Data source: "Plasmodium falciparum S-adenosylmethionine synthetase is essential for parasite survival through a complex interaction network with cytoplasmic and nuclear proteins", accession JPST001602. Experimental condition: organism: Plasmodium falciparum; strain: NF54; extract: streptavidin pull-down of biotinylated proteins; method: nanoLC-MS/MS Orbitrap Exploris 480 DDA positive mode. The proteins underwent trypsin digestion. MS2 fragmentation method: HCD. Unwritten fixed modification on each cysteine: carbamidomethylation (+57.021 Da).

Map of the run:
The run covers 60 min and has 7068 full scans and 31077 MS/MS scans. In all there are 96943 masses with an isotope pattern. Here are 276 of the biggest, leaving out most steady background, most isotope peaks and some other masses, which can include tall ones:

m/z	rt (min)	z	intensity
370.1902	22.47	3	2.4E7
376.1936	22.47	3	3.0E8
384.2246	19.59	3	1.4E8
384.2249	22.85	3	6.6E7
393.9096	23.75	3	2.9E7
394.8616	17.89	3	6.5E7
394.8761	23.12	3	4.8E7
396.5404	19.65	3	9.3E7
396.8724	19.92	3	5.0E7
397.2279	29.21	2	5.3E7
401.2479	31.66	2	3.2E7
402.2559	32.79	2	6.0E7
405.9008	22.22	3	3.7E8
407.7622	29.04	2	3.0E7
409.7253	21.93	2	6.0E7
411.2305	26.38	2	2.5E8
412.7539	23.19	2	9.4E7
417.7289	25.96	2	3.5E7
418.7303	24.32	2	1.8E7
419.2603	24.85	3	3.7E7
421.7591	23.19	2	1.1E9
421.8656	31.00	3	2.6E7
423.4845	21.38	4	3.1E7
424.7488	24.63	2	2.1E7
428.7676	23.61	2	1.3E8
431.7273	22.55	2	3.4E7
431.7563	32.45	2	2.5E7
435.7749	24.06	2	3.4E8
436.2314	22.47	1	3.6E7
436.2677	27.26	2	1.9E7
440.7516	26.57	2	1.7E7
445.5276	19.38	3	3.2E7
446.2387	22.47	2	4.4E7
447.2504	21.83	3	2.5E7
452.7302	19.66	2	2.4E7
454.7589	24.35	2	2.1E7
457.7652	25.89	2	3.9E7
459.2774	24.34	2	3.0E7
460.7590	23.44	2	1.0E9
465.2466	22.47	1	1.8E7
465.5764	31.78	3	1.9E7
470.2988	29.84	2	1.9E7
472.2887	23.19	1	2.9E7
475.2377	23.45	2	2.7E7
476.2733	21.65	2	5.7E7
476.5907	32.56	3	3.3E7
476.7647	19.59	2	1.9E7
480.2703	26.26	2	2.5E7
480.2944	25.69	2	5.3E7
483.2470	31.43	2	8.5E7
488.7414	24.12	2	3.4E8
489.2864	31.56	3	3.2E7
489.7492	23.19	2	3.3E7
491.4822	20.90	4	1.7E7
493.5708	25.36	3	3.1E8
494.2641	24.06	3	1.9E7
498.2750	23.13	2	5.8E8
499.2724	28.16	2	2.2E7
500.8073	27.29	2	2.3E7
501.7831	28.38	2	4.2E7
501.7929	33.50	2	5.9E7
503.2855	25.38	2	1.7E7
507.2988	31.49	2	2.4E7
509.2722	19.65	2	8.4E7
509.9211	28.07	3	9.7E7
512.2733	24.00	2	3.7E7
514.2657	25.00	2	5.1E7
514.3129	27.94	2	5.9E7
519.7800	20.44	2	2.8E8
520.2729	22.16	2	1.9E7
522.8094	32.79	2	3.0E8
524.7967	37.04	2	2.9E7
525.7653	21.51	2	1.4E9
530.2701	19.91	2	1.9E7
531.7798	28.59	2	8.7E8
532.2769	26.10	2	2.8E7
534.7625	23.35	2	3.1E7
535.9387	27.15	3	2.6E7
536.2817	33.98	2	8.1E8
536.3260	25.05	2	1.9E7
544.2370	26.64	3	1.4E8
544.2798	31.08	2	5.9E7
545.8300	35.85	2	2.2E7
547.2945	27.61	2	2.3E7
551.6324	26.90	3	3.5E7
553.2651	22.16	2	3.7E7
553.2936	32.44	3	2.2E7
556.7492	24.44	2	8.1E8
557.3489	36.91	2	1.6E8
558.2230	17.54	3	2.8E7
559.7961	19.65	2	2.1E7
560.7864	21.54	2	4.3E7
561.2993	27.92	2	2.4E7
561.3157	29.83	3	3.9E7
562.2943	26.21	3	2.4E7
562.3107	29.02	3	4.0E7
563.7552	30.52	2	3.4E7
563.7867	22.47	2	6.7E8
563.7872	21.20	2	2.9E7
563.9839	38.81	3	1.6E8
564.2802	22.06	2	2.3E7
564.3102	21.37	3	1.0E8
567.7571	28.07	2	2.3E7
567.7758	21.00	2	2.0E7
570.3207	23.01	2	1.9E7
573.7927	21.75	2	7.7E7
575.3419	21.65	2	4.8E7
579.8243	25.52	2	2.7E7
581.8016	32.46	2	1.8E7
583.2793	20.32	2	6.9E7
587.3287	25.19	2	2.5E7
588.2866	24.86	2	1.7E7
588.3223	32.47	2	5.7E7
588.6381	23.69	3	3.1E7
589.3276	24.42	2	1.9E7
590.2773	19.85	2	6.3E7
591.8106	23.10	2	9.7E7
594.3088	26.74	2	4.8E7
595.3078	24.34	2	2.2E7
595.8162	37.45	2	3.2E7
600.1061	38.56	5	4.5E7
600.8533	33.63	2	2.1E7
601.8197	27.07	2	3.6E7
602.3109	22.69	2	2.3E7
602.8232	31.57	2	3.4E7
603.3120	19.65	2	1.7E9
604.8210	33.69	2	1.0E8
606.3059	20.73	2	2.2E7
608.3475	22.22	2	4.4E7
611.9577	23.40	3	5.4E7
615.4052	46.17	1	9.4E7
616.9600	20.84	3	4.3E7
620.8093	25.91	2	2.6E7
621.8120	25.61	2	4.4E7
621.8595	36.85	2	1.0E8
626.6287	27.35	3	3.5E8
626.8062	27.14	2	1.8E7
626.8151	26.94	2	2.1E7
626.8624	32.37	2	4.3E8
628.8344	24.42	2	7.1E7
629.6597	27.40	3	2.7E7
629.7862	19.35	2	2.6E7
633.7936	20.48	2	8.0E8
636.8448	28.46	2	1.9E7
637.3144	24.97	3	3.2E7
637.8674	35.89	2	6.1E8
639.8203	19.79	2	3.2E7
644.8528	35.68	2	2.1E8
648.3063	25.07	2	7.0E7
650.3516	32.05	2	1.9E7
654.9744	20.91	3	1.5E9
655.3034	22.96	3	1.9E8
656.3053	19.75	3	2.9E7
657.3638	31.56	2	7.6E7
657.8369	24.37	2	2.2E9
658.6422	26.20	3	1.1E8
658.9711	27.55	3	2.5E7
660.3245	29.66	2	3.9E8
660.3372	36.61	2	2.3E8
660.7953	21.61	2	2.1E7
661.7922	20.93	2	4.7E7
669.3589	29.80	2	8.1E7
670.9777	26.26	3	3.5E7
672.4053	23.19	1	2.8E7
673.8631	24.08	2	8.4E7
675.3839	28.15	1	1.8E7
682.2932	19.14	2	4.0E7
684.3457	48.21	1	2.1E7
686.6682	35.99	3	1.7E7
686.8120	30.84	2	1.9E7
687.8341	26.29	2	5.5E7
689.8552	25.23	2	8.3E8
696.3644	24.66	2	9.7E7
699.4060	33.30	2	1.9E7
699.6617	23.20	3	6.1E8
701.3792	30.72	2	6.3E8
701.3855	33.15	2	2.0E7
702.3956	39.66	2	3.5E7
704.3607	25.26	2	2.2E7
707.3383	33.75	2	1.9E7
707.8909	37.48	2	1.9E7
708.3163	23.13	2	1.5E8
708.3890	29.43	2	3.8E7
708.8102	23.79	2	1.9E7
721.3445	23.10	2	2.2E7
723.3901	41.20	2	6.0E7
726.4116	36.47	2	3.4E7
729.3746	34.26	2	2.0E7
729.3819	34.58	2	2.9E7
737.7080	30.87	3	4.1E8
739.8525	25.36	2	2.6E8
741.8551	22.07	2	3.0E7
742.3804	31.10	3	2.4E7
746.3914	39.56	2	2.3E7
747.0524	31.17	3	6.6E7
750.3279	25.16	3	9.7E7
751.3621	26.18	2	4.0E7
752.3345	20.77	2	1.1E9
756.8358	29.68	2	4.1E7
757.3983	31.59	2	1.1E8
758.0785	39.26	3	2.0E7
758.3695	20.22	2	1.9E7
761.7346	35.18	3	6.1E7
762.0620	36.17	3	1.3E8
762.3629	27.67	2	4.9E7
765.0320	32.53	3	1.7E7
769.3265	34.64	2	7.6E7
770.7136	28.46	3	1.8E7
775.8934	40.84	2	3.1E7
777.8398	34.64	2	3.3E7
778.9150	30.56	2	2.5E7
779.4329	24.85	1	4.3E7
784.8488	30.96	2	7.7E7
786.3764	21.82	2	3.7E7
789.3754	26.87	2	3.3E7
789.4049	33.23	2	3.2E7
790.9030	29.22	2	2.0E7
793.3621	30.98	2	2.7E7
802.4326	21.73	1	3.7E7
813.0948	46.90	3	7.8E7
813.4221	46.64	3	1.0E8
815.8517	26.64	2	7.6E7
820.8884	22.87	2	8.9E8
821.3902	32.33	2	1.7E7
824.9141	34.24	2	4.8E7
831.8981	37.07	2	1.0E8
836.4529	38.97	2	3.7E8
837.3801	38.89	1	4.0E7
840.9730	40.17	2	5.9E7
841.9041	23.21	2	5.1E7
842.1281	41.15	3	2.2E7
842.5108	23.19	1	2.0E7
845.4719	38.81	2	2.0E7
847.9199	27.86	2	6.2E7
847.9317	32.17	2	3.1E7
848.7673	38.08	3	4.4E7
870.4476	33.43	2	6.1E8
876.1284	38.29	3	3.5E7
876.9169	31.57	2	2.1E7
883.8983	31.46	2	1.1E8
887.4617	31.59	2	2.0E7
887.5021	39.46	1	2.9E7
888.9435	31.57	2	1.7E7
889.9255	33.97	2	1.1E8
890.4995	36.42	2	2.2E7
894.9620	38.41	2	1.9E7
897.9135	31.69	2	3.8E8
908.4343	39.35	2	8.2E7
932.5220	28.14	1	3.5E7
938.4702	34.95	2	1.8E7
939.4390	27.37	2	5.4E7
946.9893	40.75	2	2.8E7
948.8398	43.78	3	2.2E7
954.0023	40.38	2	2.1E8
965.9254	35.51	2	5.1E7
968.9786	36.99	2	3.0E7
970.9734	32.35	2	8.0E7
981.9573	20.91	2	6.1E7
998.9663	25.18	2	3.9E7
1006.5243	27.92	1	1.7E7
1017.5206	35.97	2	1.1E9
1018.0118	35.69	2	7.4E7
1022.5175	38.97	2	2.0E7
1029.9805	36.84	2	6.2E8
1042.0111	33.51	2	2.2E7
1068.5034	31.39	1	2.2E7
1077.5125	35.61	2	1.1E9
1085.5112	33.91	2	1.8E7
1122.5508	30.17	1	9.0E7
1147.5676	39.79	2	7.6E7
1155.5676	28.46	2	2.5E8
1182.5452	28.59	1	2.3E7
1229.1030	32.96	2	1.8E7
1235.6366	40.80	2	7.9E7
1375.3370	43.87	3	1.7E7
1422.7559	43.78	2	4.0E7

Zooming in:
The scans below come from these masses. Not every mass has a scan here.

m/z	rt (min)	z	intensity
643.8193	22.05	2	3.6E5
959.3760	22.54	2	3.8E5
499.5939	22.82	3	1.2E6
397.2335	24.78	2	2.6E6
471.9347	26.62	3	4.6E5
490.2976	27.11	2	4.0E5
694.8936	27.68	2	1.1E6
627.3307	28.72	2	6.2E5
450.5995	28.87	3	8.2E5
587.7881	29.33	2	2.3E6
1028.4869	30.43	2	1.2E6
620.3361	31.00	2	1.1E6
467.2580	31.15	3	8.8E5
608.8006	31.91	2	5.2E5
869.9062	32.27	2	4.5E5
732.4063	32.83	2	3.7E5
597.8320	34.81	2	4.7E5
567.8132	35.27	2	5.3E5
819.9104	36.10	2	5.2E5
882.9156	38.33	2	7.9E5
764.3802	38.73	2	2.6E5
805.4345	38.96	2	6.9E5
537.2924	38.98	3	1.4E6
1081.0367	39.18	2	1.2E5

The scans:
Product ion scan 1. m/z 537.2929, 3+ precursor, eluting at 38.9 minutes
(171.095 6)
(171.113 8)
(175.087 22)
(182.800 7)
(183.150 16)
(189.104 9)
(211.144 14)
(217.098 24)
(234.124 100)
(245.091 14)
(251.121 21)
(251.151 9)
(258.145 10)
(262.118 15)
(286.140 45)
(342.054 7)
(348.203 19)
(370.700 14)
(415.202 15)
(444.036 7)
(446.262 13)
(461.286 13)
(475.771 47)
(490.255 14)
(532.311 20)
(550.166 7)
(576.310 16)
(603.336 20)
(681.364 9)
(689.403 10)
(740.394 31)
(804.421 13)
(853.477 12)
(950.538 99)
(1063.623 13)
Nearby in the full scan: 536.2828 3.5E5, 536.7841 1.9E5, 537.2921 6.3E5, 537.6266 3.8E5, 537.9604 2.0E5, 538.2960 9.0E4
Potential peptides:
* NFDGILPIHIDIDK [near certain, 99%]
Fragment assignments:
| m/z | ion |
|---|---|
| 171.113 | GI internal |
| 183.150 | LP-CO internal |
| 211.144 | LP internal |
| 234.124 | a2 |
| 245.091 | b2-NH3 |
| 251.151 | IH internal |
| 262.118 | b2 |
| 286.140 | DGI internal |
| 348.203 | PIH internal |
| 370.700 | y6++ |
| 461.286 | LPIH internal |
| 475.771 | y8++ |
| 490.255 | y4 |
| 532.311 | y9++ |
| 603.336 | y5 |
| 689.403 | PIHIDI internal |
| 740.394 | y6 |
| 853.477 | y7 |
| 950.538 | y8 |
| 1063.623 | y9 |

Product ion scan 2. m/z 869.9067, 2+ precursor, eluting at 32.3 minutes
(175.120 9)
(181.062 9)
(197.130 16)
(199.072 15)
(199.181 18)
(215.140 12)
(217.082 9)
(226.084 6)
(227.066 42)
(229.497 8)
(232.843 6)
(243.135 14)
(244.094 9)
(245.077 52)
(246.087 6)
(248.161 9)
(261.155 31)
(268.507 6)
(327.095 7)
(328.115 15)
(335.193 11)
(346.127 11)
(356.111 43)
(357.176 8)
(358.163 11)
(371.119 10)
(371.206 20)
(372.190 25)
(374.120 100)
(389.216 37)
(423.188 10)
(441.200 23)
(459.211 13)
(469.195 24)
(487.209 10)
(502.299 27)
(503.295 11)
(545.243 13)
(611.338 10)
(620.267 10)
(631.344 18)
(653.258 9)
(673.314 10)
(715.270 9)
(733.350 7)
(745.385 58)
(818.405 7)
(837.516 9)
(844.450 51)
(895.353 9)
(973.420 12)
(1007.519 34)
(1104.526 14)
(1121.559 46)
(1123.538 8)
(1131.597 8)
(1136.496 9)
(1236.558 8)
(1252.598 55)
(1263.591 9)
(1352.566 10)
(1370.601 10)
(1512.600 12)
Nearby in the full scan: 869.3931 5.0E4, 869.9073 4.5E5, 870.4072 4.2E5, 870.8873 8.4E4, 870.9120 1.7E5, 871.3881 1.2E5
Potential peptides:
* EDEIMNYVNEIQNK [near certain, 99%]
Fragment assignments:
| m/z | ion |
|---|---|
| 215.140 | EI-CO internal |
| 217.082 | a2 |
| 226.084 | NE-H2O internal |
| 227.066 | b2-H2O |
| 243.135 | EI internal |
| 244.094 | NE internal |
| 245.077 | b2 |
| 261.155 | y2 |
| 346.127 | a3 |
| 356.111 | b3-H2O |
| 357.176 | NEI internal |
| 358.163 | DEI internal |
| 371.206 | y3-H2O |
| 372.190 | y3-NH3 |
| 374.120 | b3 |
| 389.216 | y3 |
| 459.211 | a4 |
| 469.195 | b4-H2O |
| 487.209 | b4 |
| 502.299 | y4 |
| 631.344 | y5 |
| 745.385 | y6 |
| 844.450 | y7 |
| 895.353 | b7 |
| 1007.519 | y8 |
| 1104.526 | y9-NH3 |
| 1121.559 | y9 |
| 1252.598 | y10 |

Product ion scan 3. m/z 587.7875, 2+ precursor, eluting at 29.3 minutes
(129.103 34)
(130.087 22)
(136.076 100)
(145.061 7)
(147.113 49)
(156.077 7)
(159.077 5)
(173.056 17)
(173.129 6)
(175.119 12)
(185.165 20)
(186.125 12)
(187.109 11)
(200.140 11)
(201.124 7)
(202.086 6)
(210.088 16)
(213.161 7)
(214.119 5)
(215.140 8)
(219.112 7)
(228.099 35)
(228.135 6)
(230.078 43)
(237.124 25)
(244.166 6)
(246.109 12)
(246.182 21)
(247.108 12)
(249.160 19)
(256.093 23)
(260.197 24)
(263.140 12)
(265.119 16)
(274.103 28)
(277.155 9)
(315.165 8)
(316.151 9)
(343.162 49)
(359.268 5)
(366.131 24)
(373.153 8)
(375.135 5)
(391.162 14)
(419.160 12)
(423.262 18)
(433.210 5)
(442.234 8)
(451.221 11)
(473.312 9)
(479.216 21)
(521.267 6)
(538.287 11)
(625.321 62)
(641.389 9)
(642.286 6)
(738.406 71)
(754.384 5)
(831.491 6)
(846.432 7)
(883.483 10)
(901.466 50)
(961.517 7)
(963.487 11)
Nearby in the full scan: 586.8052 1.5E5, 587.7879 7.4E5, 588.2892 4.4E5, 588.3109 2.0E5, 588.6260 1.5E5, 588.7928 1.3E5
Potential peptides:
* DGTYLSDYIK [near certain, 99%]
Fragment assignments:
| m/z | ion |
|---|---|
| 129.103 | y1-H2O |
| 130.087 | y1-NH3 |
| 136.076 | Y immonium |
| 145.061 | a2 |
| 147.113 | y1 |
| 159.077 | GT internal |
| 173.056 | b2 |
| 173.129 | LS-CO internal |
| 201.124 | LS internal |
| 237.124 | TY-CO internal |
| 246.109 | a3 |
| 247.108 | TY-H2O internal |
| 249.160 | YL-CO internal |
| 256.093 | b3-H2O |
| 260.197 | y2 |
| 265.119 | TY internal |
| 274.103 | b3 |
| 277.155 | YL internal |
| 316.151 | LSD internal |
| 366.131 | SDY internal |
| 419.160 | b4-H2O |
| 423.262 | y3 |
| 442.234 | y7-H2O++ |
| 479.216 | YLSD internal |
| 521.267 | y4-NH3 |
| 538.287 | y4 |
| 625.321 | y5 |
| 738.406 | y6 |
| 901.466 | y7 |

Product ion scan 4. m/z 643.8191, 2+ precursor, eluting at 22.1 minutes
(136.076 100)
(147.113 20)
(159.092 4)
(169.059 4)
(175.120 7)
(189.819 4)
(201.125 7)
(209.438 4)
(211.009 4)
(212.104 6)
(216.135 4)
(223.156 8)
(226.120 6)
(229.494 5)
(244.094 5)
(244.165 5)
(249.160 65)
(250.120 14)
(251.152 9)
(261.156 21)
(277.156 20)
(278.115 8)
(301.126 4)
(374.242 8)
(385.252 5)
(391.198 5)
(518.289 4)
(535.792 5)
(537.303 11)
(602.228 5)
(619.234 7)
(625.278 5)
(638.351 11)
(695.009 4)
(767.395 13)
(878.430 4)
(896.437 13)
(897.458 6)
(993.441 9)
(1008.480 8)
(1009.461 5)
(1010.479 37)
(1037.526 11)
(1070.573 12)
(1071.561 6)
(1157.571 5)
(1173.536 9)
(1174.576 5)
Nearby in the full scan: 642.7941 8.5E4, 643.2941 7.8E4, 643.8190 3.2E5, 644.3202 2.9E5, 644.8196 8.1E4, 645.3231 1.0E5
Potential peptides:
* LYNEETYLNK [near certain, 99%]
Fragment assignments:
| m/z | ion |
|---|---|
| 136.076 | Y immonium |
| 147.113 | y1 |
| 244.094 | NE internal |
| 249.160 | a2 |
| 250.120 | YN-CO internal |
| 261.156 | y2 |
| 277.156 | b2 |
| 278.115 | YN internal |
| 374.242 | y3 |
| 391.198 | b3 |
| 537.303 | y4 |
| 638.351 | y5 |
| 767.395 | y6 |
| 878.430 | y7-H2O |
| 896.437 | y7 |
| 1009.461 | b8-NH3 |
| 1010.479 | y8 |
| 1173.536 | y9 |

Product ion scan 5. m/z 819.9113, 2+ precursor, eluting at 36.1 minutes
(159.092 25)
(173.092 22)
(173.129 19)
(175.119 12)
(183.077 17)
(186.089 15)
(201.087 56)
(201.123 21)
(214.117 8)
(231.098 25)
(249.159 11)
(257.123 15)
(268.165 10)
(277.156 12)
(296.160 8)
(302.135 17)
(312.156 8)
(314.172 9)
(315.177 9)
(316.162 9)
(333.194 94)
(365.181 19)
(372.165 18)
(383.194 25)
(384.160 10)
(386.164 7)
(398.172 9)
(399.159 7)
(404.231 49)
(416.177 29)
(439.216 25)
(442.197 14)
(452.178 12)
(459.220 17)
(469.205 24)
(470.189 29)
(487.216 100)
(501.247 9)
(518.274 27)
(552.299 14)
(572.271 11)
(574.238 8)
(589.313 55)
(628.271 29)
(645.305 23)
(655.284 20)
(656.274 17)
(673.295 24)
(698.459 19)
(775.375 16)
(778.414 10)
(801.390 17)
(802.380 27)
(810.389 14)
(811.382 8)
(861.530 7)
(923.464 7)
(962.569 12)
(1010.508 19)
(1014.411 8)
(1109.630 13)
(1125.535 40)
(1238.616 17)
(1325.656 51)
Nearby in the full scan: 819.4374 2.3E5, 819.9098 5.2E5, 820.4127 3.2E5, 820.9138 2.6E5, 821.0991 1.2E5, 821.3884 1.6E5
Potential peptides:
* EAISIDSLEEIYEK [near certain, 99%]
Fragment assignments:
| m/z | ion |
|---|---|
| 173.092 | a2 |
| 183.077 | b2-H2O |
| 201.087 | b2 |
| 296.160 | b3-H2O |
| 314.172 | b3 |
| 383.194 | b4-H2O |
| 439.216 | y3 |
| 552.299 | y4 |
| 810.389 | y6 |
| 923.464 | y7 |
| 1010.508 | y8 |
| 1125.535 | y9 |
| 1238.616 | y10 |
| 1325.656 | y11 |

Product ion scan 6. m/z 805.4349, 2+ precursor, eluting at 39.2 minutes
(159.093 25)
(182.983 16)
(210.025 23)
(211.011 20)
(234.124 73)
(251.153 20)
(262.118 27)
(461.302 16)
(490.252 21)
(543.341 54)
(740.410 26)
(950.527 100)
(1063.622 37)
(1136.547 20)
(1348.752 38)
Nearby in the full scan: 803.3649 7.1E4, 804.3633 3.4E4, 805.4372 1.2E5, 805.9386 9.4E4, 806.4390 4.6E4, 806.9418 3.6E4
Same neutral mass as scan 1, in a different charge state and at about the same time. The peaks in common include scan 1's b2, y4, y8 and y9.
Potential peptides:
* NFDGILPIHIDIDK [very likely, 90%]
Fragment assignments:
| m/z | ion |
|---|---|
| 234.124 | a2 |
| 251.153 | IH internal |
| 262.118 | b2 |
| 490.252 | y4 |
| 950.527 | y8 |
| 1063.622 | y9 |
| 1348.752 | b12 |

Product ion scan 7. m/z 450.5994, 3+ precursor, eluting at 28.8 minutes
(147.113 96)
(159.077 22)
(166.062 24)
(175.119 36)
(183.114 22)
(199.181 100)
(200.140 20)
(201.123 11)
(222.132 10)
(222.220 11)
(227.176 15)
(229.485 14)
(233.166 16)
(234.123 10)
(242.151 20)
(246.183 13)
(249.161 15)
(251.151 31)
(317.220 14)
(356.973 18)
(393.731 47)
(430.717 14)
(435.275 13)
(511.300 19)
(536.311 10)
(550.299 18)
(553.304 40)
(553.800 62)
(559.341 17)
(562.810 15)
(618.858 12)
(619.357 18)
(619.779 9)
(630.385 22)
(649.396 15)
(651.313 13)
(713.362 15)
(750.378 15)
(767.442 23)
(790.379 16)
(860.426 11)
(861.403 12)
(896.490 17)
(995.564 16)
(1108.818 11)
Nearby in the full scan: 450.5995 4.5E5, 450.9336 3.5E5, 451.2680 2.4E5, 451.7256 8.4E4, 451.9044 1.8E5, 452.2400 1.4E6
Potential peptides:
* LLQVEHALEAVK [near certain, 99%]
Fragment assignments:
| m/z | ion |
|---|---|
| 147.113 | y1 |
| 199.181 | a2 |
| 227.176 | b2 |
| 242.151 | LQ internal |
| 246.183 | y2 |
| 317.220 | y3 |
| 553.304 | y10-H2O++ |
| 553.800 | y10-NH3++ |
| 559.341 | y5 |
| 618.858 | y11++ |
| 619.357 | y11++ iso1 |
| 630.385 | y6 |
| 767.442 | y7 |
| 896.490 | y8 |
| 995.564 | y9 |

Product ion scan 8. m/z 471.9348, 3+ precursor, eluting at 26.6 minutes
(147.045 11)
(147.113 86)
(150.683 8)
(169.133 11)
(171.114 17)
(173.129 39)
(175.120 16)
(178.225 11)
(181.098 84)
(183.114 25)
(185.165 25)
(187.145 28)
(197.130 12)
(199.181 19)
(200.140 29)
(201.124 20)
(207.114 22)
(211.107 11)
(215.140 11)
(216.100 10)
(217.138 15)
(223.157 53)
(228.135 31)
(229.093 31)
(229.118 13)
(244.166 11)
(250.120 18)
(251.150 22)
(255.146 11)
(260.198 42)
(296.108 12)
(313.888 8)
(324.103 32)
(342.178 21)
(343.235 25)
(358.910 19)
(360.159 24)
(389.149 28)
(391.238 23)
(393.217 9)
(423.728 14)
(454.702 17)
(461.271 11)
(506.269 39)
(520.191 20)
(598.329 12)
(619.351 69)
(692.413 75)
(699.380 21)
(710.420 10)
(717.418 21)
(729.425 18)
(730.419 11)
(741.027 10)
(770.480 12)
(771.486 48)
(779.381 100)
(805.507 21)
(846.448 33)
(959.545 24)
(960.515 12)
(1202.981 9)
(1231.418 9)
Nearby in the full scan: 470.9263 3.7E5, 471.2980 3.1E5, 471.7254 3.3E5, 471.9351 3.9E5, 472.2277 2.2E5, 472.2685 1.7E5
Potential peptides:
* INNIIFTHGGISK [near certain, 99%]
Fragment assignments:
| m/z | ion |
|---|---|
| 147.113 | y1 |
| 200.140 | a2 |
| 211.107 | b2-NH3 |
| 228.135 | b2 |
| 342.178 | b3 |
| 423.728 | y8++ |
| 461.271 | y5 |
| 598.329 | y6 |
| 699.380 | y7 |
| 846.448 | y8 |
Likely interfering peptide: YCIDMIK (2+), giving y2 260.198, b2 324.103, y3 391.238, y4 506.269, y5 619.351, y6 779.381

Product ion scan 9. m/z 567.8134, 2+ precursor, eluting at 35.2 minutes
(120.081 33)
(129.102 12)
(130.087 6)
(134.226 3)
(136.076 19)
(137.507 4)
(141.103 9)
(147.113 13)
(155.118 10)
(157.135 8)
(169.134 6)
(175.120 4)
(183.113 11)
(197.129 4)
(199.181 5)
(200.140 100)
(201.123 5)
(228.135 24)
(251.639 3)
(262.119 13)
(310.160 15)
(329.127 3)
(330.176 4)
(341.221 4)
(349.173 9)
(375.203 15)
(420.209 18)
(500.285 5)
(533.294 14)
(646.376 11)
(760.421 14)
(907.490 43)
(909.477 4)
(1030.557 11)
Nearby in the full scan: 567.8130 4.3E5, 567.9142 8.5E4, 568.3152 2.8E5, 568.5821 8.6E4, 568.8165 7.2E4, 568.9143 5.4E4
Potential peptides:
* NIFNIIASDK [near certain, 99%]
Fragment assignments:
| m/z | ion |
|---|---|
| 120.081 | F immonium |
| 129.102 | y1-H2O |
| 130.087 | y1-NH3 |
| 147.113 | y1 |
| 200.140 | a2 |
| 228.135 | b2 |
| 262.119 | FN internal |
| 341.221 | NII internal |
| 349.173 | y3 |
| 375.203 | b3 |
| 420.209 | y4 |
| 533.294 | y5 |
| 646.376 | y6 |
| 760.421 | y7 |
| 907.490 | y8 |

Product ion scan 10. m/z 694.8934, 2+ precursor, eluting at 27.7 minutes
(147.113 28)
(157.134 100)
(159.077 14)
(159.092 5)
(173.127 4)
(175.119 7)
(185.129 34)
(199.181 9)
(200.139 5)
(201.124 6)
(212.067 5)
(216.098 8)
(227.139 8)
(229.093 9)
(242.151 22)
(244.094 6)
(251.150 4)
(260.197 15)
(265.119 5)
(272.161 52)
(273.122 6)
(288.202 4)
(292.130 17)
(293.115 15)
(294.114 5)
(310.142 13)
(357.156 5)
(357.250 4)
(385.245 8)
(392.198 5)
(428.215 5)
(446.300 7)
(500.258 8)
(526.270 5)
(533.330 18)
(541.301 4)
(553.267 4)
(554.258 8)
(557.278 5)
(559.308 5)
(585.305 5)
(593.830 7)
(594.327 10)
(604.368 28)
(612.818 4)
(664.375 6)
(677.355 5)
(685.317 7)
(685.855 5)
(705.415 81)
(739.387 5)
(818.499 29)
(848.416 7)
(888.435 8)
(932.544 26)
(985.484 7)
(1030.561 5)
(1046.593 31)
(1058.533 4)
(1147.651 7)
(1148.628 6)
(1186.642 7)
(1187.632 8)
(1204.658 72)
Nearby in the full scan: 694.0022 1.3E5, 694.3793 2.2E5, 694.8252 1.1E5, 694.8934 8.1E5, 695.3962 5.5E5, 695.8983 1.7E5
Potential peptides:
* AIGTNNLTASSVLK [near certain, 99%]
Fragment assignments:
| m/z | ion |
|---|---|
| 147.113 | y1 |
| 157.134 | a2 |
| 159.077 | GT internal |
| 185.129 | b2 |
| 216.098 | TN internal |
| 229.093 | NN internal |
| 242.151 | b3 |
| 260.197 | y2 |
| 272.161 | IGT internal |
| 273.122 | GTN internal |
| 446.300 | y4 |
| 533.330 | y5 |
| 554.258 | b6-NH3 |
| 593.830 | y12-H2O++ |
| 594.327 | y12-H2O++ iso1 |
| 604.368 | y6 |
| 705.415 | y7 |
| 818.499 | y8 |
| 932.544 | y9 |
| 1046.593 | y10 |
| 1186.642 | y12-H2O |
| 1187.632 | y12-NH3 |
| 1204.658 | y12 |

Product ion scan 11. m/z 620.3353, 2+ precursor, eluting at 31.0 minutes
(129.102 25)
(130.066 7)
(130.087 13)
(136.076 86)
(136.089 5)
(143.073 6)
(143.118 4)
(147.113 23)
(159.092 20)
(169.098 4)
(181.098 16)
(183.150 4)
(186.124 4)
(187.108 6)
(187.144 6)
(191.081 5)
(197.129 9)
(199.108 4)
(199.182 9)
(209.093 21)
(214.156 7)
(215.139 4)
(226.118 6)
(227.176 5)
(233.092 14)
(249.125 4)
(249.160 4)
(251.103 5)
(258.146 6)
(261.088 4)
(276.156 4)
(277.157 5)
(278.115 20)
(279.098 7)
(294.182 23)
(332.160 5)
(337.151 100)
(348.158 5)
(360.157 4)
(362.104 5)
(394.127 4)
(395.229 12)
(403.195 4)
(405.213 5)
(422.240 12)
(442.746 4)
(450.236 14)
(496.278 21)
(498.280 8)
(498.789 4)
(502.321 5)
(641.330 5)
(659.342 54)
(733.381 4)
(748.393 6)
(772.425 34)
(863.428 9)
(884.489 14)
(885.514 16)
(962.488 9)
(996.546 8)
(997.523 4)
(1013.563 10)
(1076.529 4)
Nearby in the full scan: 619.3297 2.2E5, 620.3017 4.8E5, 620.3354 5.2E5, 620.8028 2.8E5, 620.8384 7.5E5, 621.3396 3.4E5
Potential peptides:
* EPQLIYTTFK [near certain, 99%]
Fragment assignments:
| m/z | ion |
|---|---|
| 129.102 | y1-H2O |
| 130.087 | y1-NH3 |
| 136.076 | Y immonium |
| 147.113 | y1 |
| 199.108 | a2 |
| 199.182 | LI-CO internal |
| 209.093 | b2-H2O |
| 226.118 | PQ internal |
| 227.176 | LI internal |
| 249.125 | TF internal |
| 277.157 | y2-NH3 |
| 294.182 | y2 |
| 337.151 | b3-H2O |
| 395.229 | y3 |
| 450.236 | b4-H2O |
| 496.278 | y4 |
| 498.280 | y8-H2O++ |
| 641.330 | y5-H2O |
| 659.342 | y5 |
| 772.425 | y6 |
| 885.514 | y7 |
| 996.546 | y8-NH3 |
| 1013.563 | y8 |
| 1076.529 | b9-NH3 |

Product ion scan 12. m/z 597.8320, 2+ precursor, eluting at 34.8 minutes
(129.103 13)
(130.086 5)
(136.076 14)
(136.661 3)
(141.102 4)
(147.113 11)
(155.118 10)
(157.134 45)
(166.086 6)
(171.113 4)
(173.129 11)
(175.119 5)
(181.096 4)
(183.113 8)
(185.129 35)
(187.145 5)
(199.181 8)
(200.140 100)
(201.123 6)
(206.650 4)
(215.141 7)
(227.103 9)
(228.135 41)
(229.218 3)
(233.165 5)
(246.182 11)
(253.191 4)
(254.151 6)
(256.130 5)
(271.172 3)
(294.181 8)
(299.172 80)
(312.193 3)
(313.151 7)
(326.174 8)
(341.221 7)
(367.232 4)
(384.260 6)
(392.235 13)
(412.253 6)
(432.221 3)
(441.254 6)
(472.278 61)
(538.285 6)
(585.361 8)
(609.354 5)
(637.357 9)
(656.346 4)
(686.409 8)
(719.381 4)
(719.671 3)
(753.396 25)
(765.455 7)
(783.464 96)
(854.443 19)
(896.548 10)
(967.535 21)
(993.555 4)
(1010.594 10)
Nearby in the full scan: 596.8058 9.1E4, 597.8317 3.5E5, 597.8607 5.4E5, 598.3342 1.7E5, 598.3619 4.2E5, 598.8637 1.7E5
Potential peptides:
* NIITPSQFFK [near certain, 99%]
Fragment assignments:
| m/z | ion |
|---|---|
| 129.103 | y1-H2O |
| 130.086 | y1-NH3 |
| 147.113 | y1 |
| 200.140 | a2 |
| 228.135 | b2 |
| 294.181 | y2 |
| 312.193 | ITP internal |
| 313.151 | PSQ internal |
| 341.221 | b3 |
| 441.254 | y3 |
| 656.346 | y5 |
| 753.396 | y6 |
| 854.443 | y7 |
| 967.535 | y8 |

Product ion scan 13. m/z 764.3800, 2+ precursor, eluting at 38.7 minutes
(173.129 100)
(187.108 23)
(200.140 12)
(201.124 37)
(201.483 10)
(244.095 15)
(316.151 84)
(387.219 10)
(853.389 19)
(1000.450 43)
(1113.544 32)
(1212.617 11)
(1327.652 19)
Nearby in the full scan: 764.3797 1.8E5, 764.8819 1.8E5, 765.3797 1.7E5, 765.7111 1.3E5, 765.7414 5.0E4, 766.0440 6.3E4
Potential peptides:
* SLDVLFNYNEWK [very likely, 90%]
Fragment assignments:
| m/z | ion |
|---|---|
| 173.129 | a2 |
| 201.124 | b2 |
| 244.095 | NE internal |
| 316.151 | b3 |
| 853.389 | y6 |
| 1000.450 | y7 |
| 1113.544 | y8 |
| 1212.617 | y9 |
| 1327.652 | y10 |

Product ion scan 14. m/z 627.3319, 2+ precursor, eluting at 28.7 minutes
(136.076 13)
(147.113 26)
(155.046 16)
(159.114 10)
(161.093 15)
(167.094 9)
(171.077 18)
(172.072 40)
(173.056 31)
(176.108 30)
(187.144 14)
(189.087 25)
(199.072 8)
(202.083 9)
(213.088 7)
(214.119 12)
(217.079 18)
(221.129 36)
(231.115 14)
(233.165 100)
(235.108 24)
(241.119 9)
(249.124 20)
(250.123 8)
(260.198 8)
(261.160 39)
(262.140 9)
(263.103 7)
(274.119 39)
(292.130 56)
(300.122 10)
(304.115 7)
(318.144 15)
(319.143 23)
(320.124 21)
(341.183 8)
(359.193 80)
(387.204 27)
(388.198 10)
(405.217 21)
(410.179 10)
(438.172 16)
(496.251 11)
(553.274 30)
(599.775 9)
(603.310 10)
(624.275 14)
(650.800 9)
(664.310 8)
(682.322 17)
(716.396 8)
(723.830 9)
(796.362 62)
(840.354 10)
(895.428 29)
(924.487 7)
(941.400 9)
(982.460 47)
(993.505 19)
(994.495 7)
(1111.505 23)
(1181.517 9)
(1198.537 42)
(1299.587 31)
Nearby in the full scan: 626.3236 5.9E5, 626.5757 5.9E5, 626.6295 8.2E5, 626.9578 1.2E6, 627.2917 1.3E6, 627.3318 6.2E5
Potential peptides:
* FINYINNDLK [near certain, 99%]
Fragment assignments:
| m/z | ion |
|---|---|
| 136.076 | Y immonium |
| 147.113 | y1 |
| 233.165 | a2 |
| 260.198 | y2 |
| 261.160 | b2 |
| 603.310 | y5 |
| 716.396 | y6 |
| 993.505 | y8 |
Likely interfering peptide: GNFLFTSESVNEGHPDK (3+), giving b2 172.072, y2 262.140, b3 319.143, y3 359.193, y4 496.251, y5 553.274, y6 682.322, y7 796.362, y8 895.428, y9 982.460, y10 1111.505, y11 1198.537, y12 1299.587

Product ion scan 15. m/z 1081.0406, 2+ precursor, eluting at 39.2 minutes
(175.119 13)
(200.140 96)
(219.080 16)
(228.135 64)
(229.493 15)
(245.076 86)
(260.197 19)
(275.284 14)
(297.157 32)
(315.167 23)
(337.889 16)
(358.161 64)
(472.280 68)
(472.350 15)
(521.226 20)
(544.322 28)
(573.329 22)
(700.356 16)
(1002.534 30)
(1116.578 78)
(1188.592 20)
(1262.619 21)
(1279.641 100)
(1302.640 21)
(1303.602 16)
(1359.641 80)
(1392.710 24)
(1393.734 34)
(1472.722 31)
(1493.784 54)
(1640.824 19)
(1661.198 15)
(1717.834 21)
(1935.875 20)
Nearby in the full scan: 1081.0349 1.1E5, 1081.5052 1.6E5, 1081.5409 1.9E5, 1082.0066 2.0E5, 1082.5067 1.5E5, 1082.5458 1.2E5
Potential peptides:
* DELYFTLYNSNSGIANALR [near certain, 99%]
Fragment assignments:
| m/z | ion |
|---|---|
| 175.119 | y1 |
| 245.076 | b2 |
| 358.161 | b3 |
| 521.226 | b4 |
| 544.322 | y5 |
| 1002.534 | y10 |
| 1116.578 | y11 |
| 1262.619 | y12-NH3 |
| 1279.641 | y12 |
| 1392.710 | y13 |
| 1493.784 | y14 |
| 1640.824 | y15 |

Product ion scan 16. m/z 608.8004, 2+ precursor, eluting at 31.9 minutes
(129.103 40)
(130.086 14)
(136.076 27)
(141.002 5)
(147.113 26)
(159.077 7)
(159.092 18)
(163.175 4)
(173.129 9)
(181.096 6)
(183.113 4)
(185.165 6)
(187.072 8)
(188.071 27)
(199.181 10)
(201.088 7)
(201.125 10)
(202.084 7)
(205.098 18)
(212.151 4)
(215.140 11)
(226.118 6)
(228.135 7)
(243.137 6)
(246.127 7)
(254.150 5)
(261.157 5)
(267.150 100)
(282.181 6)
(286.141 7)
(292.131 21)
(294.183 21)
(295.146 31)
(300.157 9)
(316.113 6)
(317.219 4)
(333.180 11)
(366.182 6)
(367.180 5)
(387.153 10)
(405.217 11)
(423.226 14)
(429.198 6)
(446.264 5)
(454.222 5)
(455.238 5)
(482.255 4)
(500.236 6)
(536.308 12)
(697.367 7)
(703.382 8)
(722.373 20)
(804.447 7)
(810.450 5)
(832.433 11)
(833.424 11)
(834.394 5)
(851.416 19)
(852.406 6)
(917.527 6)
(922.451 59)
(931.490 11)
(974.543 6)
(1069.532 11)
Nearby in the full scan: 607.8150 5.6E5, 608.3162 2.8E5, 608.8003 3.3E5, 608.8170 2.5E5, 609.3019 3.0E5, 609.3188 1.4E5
Potential peptides:
* FFAEGEIEFK [near certain, 99%]
Fragment assignments:
| m/z | ion |
|---|---|
| 129.103 | y1-H2O |
| 130.086 | y1-NH3 |
| 147.113 | y1 |
| 159.077 | EG-CO internal |
| 187.072 | EG internal |
| 201.088 | AE internal |
| 215.140 | EI-CO internal |
| 243.137 | EI internal |
| 267.150 | a2 |
| 294.183 | y2 |
| 295.146 | b2 |
| 300.157 | GEI internal |
| 316.113 | EGE internal |
| 333.180 | y5++ |
| 366.182 | b3 |
| 387.153 | AEGE internal |
| 405.217 | y3-H2O |
| 423.226 | y3 |
| 429.198 | EGEI internal |
| 536.308 | y4 |
| 722.373 | y6 |
| 834.394 | y7-NH3 |
| 851.416 | y7 |
| 922.451 | y8 |
| 1069.532 | y9 |

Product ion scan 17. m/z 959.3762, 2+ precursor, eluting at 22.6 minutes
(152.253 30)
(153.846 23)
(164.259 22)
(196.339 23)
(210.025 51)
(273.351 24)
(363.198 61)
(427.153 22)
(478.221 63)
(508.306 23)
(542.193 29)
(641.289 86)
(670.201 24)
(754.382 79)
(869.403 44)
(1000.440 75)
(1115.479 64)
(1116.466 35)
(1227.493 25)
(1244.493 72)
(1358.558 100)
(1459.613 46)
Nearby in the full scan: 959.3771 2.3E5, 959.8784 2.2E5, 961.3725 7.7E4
Potential peptides:
* DDNNTNEDMDLYDTSR [near certain, 99%]
Fragment assignments:
| m/z | ion |
|---|---|
| 363.198 | y3 |
| 478.221 | y4 |
| 542.193 | b5-H2O |
| 641.289 | y5 |
| 754.382 | y6 |
| 869.403 | y7 |
| 1000.440 | y8 |
| 1115.479 | y9 |
| 1227.493 | y10-NH3 |
| 1244.493 | y10 |
| 1358.558 | y11 |
| 1459.613 | y12 |

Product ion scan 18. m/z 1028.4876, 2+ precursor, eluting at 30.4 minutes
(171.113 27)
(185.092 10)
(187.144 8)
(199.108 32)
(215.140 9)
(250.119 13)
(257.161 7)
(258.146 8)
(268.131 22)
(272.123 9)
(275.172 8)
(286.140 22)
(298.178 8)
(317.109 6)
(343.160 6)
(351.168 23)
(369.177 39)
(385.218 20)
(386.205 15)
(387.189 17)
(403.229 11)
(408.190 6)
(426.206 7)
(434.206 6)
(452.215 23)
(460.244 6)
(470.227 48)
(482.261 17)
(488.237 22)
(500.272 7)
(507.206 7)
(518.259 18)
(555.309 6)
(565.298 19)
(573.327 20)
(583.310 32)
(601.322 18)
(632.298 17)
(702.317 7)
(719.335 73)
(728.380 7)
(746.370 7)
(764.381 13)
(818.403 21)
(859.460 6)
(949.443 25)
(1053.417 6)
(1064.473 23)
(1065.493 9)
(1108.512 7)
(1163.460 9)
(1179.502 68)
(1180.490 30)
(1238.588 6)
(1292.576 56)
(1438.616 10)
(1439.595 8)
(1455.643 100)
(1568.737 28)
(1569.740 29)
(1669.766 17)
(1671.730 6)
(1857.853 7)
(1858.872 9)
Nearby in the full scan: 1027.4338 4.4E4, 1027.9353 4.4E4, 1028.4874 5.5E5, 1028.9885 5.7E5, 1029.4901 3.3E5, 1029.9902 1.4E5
Potential peptides:
* TPSTTIYLDDMVSNDQQK [near certain, 99%]
Fragment assignments:
| m/z | ion |
|---|---|
| 171.113 | a2 |
| 185.092 | PS internal |
| 187.144 | TI-CO internal |
| 199.108 | b2 |
| 215.140 | TI internal |
| 257.161 | y2-H2O |
| 258.146 | a3 |
| 268.131 | b3-H2O |
| 275.172 | y2 |
| 286.140 | b3 |
| 317.109 | SND internal |
| 369.177 | b4-H2O |
| 385.218 | y3-H2O |
| 386.205 | y3-NH3 |
| 387.189 | b4 |
| 403.229 | y3 |
| 460.244 | a5 |
| 470.227 | b5-H2O |
| 488.237 | b5 |
| 500.272 | PSTTI internal |
| 507.206 | YLDD internal |
| 518.259 | y4 |
| 573.327 | a6 |
| 583.310 | b6-H2O |
| 601.322 | b6 |
| 632.298 | y5 |
| 702.317 | y6-NH3 |
| 719.335 | y6 |
| 746.370 | b7-H2O |
| 764.381 | b7 |
| 818.403 | y7 |
| 859.460 | b8-H2O |
| 949.443 | y8 |
| 1064.473 | y9 |
| 1179.502 | y10 |
| 1292.576 | y11 |
| 1438.616 | y12-NH3 |
| 1455.643 | y12 |
| 1568.737 | y13 |
| 1569.740 | y13 iso1 |
| 1669.766 | y14 |
| 1857.853 | y16 |
| 1858.872 | y16 iso1 |

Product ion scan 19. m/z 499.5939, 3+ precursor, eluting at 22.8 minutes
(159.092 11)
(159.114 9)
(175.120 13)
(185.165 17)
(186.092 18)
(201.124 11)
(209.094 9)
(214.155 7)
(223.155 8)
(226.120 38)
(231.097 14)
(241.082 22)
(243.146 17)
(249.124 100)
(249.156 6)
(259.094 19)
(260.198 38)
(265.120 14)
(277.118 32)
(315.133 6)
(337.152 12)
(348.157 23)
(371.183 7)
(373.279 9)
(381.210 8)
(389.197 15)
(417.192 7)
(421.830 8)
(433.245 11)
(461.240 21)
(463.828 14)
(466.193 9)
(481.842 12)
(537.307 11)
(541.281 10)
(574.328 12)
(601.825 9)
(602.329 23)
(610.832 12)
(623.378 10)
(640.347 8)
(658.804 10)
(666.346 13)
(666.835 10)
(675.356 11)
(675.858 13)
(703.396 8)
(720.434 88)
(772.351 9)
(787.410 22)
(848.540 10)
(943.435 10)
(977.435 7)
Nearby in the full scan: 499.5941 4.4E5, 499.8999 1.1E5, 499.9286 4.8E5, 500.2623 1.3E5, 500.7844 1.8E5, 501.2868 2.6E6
Potential peptides:
* FEEENKPSYILK [near certain, 99%]
Fragment assignments:
| m/z | ion |
|---|---|
| 231.097 | EE-CO internal |
| 241.082 | EE-H2O internal |
| 243.146 | NK internal |
| 249.124 | a2 |
| 259.094 | EE internal |
| 260.198 | y2 |
| 277.118 | b2 |
| 348.157 | PSY internal |
| 373.279 | y3 |
| 461.240 | PSYI internal |
| 537.307 | y9-H2O++ |
| 574.328 | PSYIL internal |
| 601.825 | y10-H2O++ |
| 610.832 | y10++ |
| 623.378 | y5 |
| 666.346 | y11-H2O++ |
| 666.835 | b11-H2O++ |
| 675.356 | y11++ |
| 675.858 | y11++ iso1 |
| 703.396 | y6-NH3 |
| 720.434 | y6 |
| 848.540 | y7 |

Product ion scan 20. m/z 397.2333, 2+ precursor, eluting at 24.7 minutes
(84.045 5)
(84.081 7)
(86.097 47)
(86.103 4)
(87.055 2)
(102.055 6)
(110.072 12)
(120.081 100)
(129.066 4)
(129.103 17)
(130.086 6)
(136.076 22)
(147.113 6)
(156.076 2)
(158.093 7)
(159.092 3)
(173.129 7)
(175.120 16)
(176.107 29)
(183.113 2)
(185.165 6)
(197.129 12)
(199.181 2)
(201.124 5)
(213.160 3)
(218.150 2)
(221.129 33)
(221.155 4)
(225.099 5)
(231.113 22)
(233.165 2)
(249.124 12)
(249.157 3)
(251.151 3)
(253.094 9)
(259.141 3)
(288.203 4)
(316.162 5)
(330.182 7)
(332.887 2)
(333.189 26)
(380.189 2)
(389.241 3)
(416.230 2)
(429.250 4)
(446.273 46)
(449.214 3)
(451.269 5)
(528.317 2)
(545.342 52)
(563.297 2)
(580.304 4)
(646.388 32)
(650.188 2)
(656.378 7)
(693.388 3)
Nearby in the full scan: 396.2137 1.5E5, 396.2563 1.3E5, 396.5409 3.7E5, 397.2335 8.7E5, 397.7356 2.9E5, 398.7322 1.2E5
Potential peptides:
* FTVLGTR [near certain, 99%]
Fragment assignments:
| m/z | ion |
|---|---|
| 86.097 | L/I immonium |
| 120.081 | F immonium |
| 158.093 | y1-NH3 |
| 173.129 | TV-CO internal |
| 175.120 | y1 |
| 183.113 | TV-H2O internal |
| 185.165 | VL-CO internal |
| 201.124 | TV internal |
| 213.160 | VL internal |
| 221.129 | a2 |
| 231.113 | b2-H2O |
| 249.124 | b2 |
| 259.141 | y2-NH3 |
| 316.162 | y3-NH3 |
| 330.182 | b3-H2O |
| 333.189 | y3 |
| 429.250 | y4-NH3 |
| 446.273 | y4 |
| 528.317 | y5-NH3 |
| 545.342 | y5 |
| 646.388 | y6 |

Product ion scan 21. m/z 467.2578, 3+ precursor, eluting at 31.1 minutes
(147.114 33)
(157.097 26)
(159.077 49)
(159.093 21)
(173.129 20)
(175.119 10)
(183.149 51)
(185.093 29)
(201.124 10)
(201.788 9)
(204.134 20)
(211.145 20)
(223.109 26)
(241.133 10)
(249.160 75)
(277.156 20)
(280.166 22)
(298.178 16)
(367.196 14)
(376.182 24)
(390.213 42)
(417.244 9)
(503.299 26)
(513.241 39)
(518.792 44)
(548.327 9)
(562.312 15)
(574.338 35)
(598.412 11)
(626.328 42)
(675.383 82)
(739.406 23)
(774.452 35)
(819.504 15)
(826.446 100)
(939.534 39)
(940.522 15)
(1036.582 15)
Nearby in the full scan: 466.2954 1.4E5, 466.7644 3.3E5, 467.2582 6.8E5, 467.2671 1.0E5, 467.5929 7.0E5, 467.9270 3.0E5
Potential peptides:
* IYSPLSIIHNDK [near certain, 99%]
Fragment assignments:
| m/z | ion |
|---|---|
| 147.114 | y1 |
| 157.097 | SP-CO internal |
| 173.129 | LS-CO internal |
| 183.149 | PL-CO internal |
| 185.093 | SP internal |
| 201.124 | LS internal |
| 211.145 | PL internal |
| 249.160 | a2 |
| 277.156 | b2 |
| 280.166 | SPL-H2O internal |
| 298.178 | SPL internal |
| 376.182 | y3 |
| 513.241 | y4 |
| 518.792 | y9++ |
| 562.312 | y10++ |
| 626.328 | y5 |
| 739.406 | y6 |
| 774.452 | b7 |
| 826.446 | y7 |
| 939.534 | y8 |
| 1036.582 | y9 |

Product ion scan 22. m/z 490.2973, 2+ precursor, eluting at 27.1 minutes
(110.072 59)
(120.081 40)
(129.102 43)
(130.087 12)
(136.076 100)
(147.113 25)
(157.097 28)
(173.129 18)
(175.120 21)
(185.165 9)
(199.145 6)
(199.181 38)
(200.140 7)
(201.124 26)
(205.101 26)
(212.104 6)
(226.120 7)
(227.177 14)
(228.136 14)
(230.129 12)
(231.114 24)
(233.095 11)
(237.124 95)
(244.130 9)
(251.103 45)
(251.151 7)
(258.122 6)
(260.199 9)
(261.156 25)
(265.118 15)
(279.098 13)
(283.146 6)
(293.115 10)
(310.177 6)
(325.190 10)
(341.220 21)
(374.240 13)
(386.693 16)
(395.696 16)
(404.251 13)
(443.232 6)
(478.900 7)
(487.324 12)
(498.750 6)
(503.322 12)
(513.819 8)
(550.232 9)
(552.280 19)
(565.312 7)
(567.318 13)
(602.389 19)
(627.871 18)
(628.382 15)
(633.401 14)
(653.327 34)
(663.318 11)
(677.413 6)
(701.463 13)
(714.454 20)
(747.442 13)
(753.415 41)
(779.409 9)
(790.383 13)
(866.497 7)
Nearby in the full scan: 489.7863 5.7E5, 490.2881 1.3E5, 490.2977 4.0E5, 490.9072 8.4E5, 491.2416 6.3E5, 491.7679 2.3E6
Potential peptides:
* IISVYGSIK [near certain, 99%]
Fragment assignments:
| m/z | ion |
|---|---|
| 129.102 | y1-H2O |
| 130.087 | y1-NH3 |
| 136.076 | Y immonium |
| 147.113 | y1 |
| 199.181 | a2 |
| 227.177 | b2 |
| 260.199 | y2 |
| 404.251 | y4 |
| 567.318 | y5 |
| 753.415 | y7 |
| 866.497 | y8 |

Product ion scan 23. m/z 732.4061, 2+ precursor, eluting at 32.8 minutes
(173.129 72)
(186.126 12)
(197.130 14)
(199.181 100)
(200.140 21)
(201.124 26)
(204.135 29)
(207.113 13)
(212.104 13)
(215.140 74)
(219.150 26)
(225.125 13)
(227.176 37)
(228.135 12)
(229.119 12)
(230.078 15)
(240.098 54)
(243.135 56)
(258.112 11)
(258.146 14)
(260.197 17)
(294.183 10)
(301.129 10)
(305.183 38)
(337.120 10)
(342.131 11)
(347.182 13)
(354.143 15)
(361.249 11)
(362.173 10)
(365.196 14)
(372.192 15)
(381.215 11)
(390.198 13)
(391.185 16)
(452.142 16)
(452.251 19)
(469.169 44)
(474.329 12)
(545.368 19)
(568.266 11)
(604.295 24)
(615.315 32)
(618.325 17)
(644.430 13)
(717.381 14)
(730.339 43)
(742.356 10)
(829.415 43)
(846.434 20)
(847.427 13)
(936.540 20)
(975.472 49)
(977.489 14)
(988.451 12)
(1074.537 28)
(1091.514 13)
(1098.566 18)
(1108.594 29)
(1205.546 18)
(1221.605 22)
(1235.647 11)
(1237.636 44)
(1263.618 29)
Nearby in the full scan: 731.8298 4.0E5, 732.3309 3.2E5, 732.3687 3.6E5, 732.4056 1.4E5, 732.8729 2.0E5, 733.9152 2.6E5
Potential peptides:
* IIEGDYEVALTIK [near certain, 99%]
Fragment assignments:
| m/z | ion |
|---|---|
| 199.181 | a2 |
| 227.176 | b2 |
| 260.197 | y2 |
| 361.249 | y3 |
| 474.329 | y4 |
| 545.368 | y5 |
| 644.430 | y6 |
| 936.540 | y8 |
| 1108.594 | y10 |
| 1237.636 | y11 |

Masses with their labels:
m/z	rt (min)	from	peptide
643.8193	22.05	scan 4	LYNEETYLNK
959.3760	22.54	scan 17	DDNNTNEDMDLYDTSR
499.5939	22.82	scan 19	FEEENKPSYILK
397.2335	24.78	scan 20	FTVLGTR
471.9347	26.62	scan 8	INNIIFTHGGISK
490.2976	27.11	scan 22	IISVYGSIK
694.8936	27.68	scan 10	AIGTNNLTASSVLK
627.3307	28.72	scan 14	FINYINNDLK
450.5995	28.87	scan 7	LLQVEHALEAVK
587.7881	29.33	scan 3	DGTYLSDYIK
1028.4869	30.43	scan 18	TPSTTIYLDDMVSNDQQK
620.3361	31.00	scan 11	EPQLIYTTFK
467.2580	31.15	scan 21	IYSPLSIIHNDK
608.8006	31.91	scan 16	FFAEGEIEFK
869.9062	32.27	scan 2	EDEIMNYVNEIQNK
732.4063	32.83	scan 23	IIEGDYEVALTIK
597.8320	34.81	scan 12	NIITPSQFFK
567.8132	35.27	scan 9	NIFNIIASDK
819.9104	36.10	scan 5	EAISIDSLEEIYEK
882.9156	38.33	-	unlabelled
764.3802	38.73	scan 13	SLDVLFNYNEWK
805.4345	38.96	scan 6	NFDGILPIHIDIDK
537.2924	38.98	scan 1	NFDGILPIHIDIDK
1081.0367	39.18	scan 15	DELYFTLYNSNSGIANALR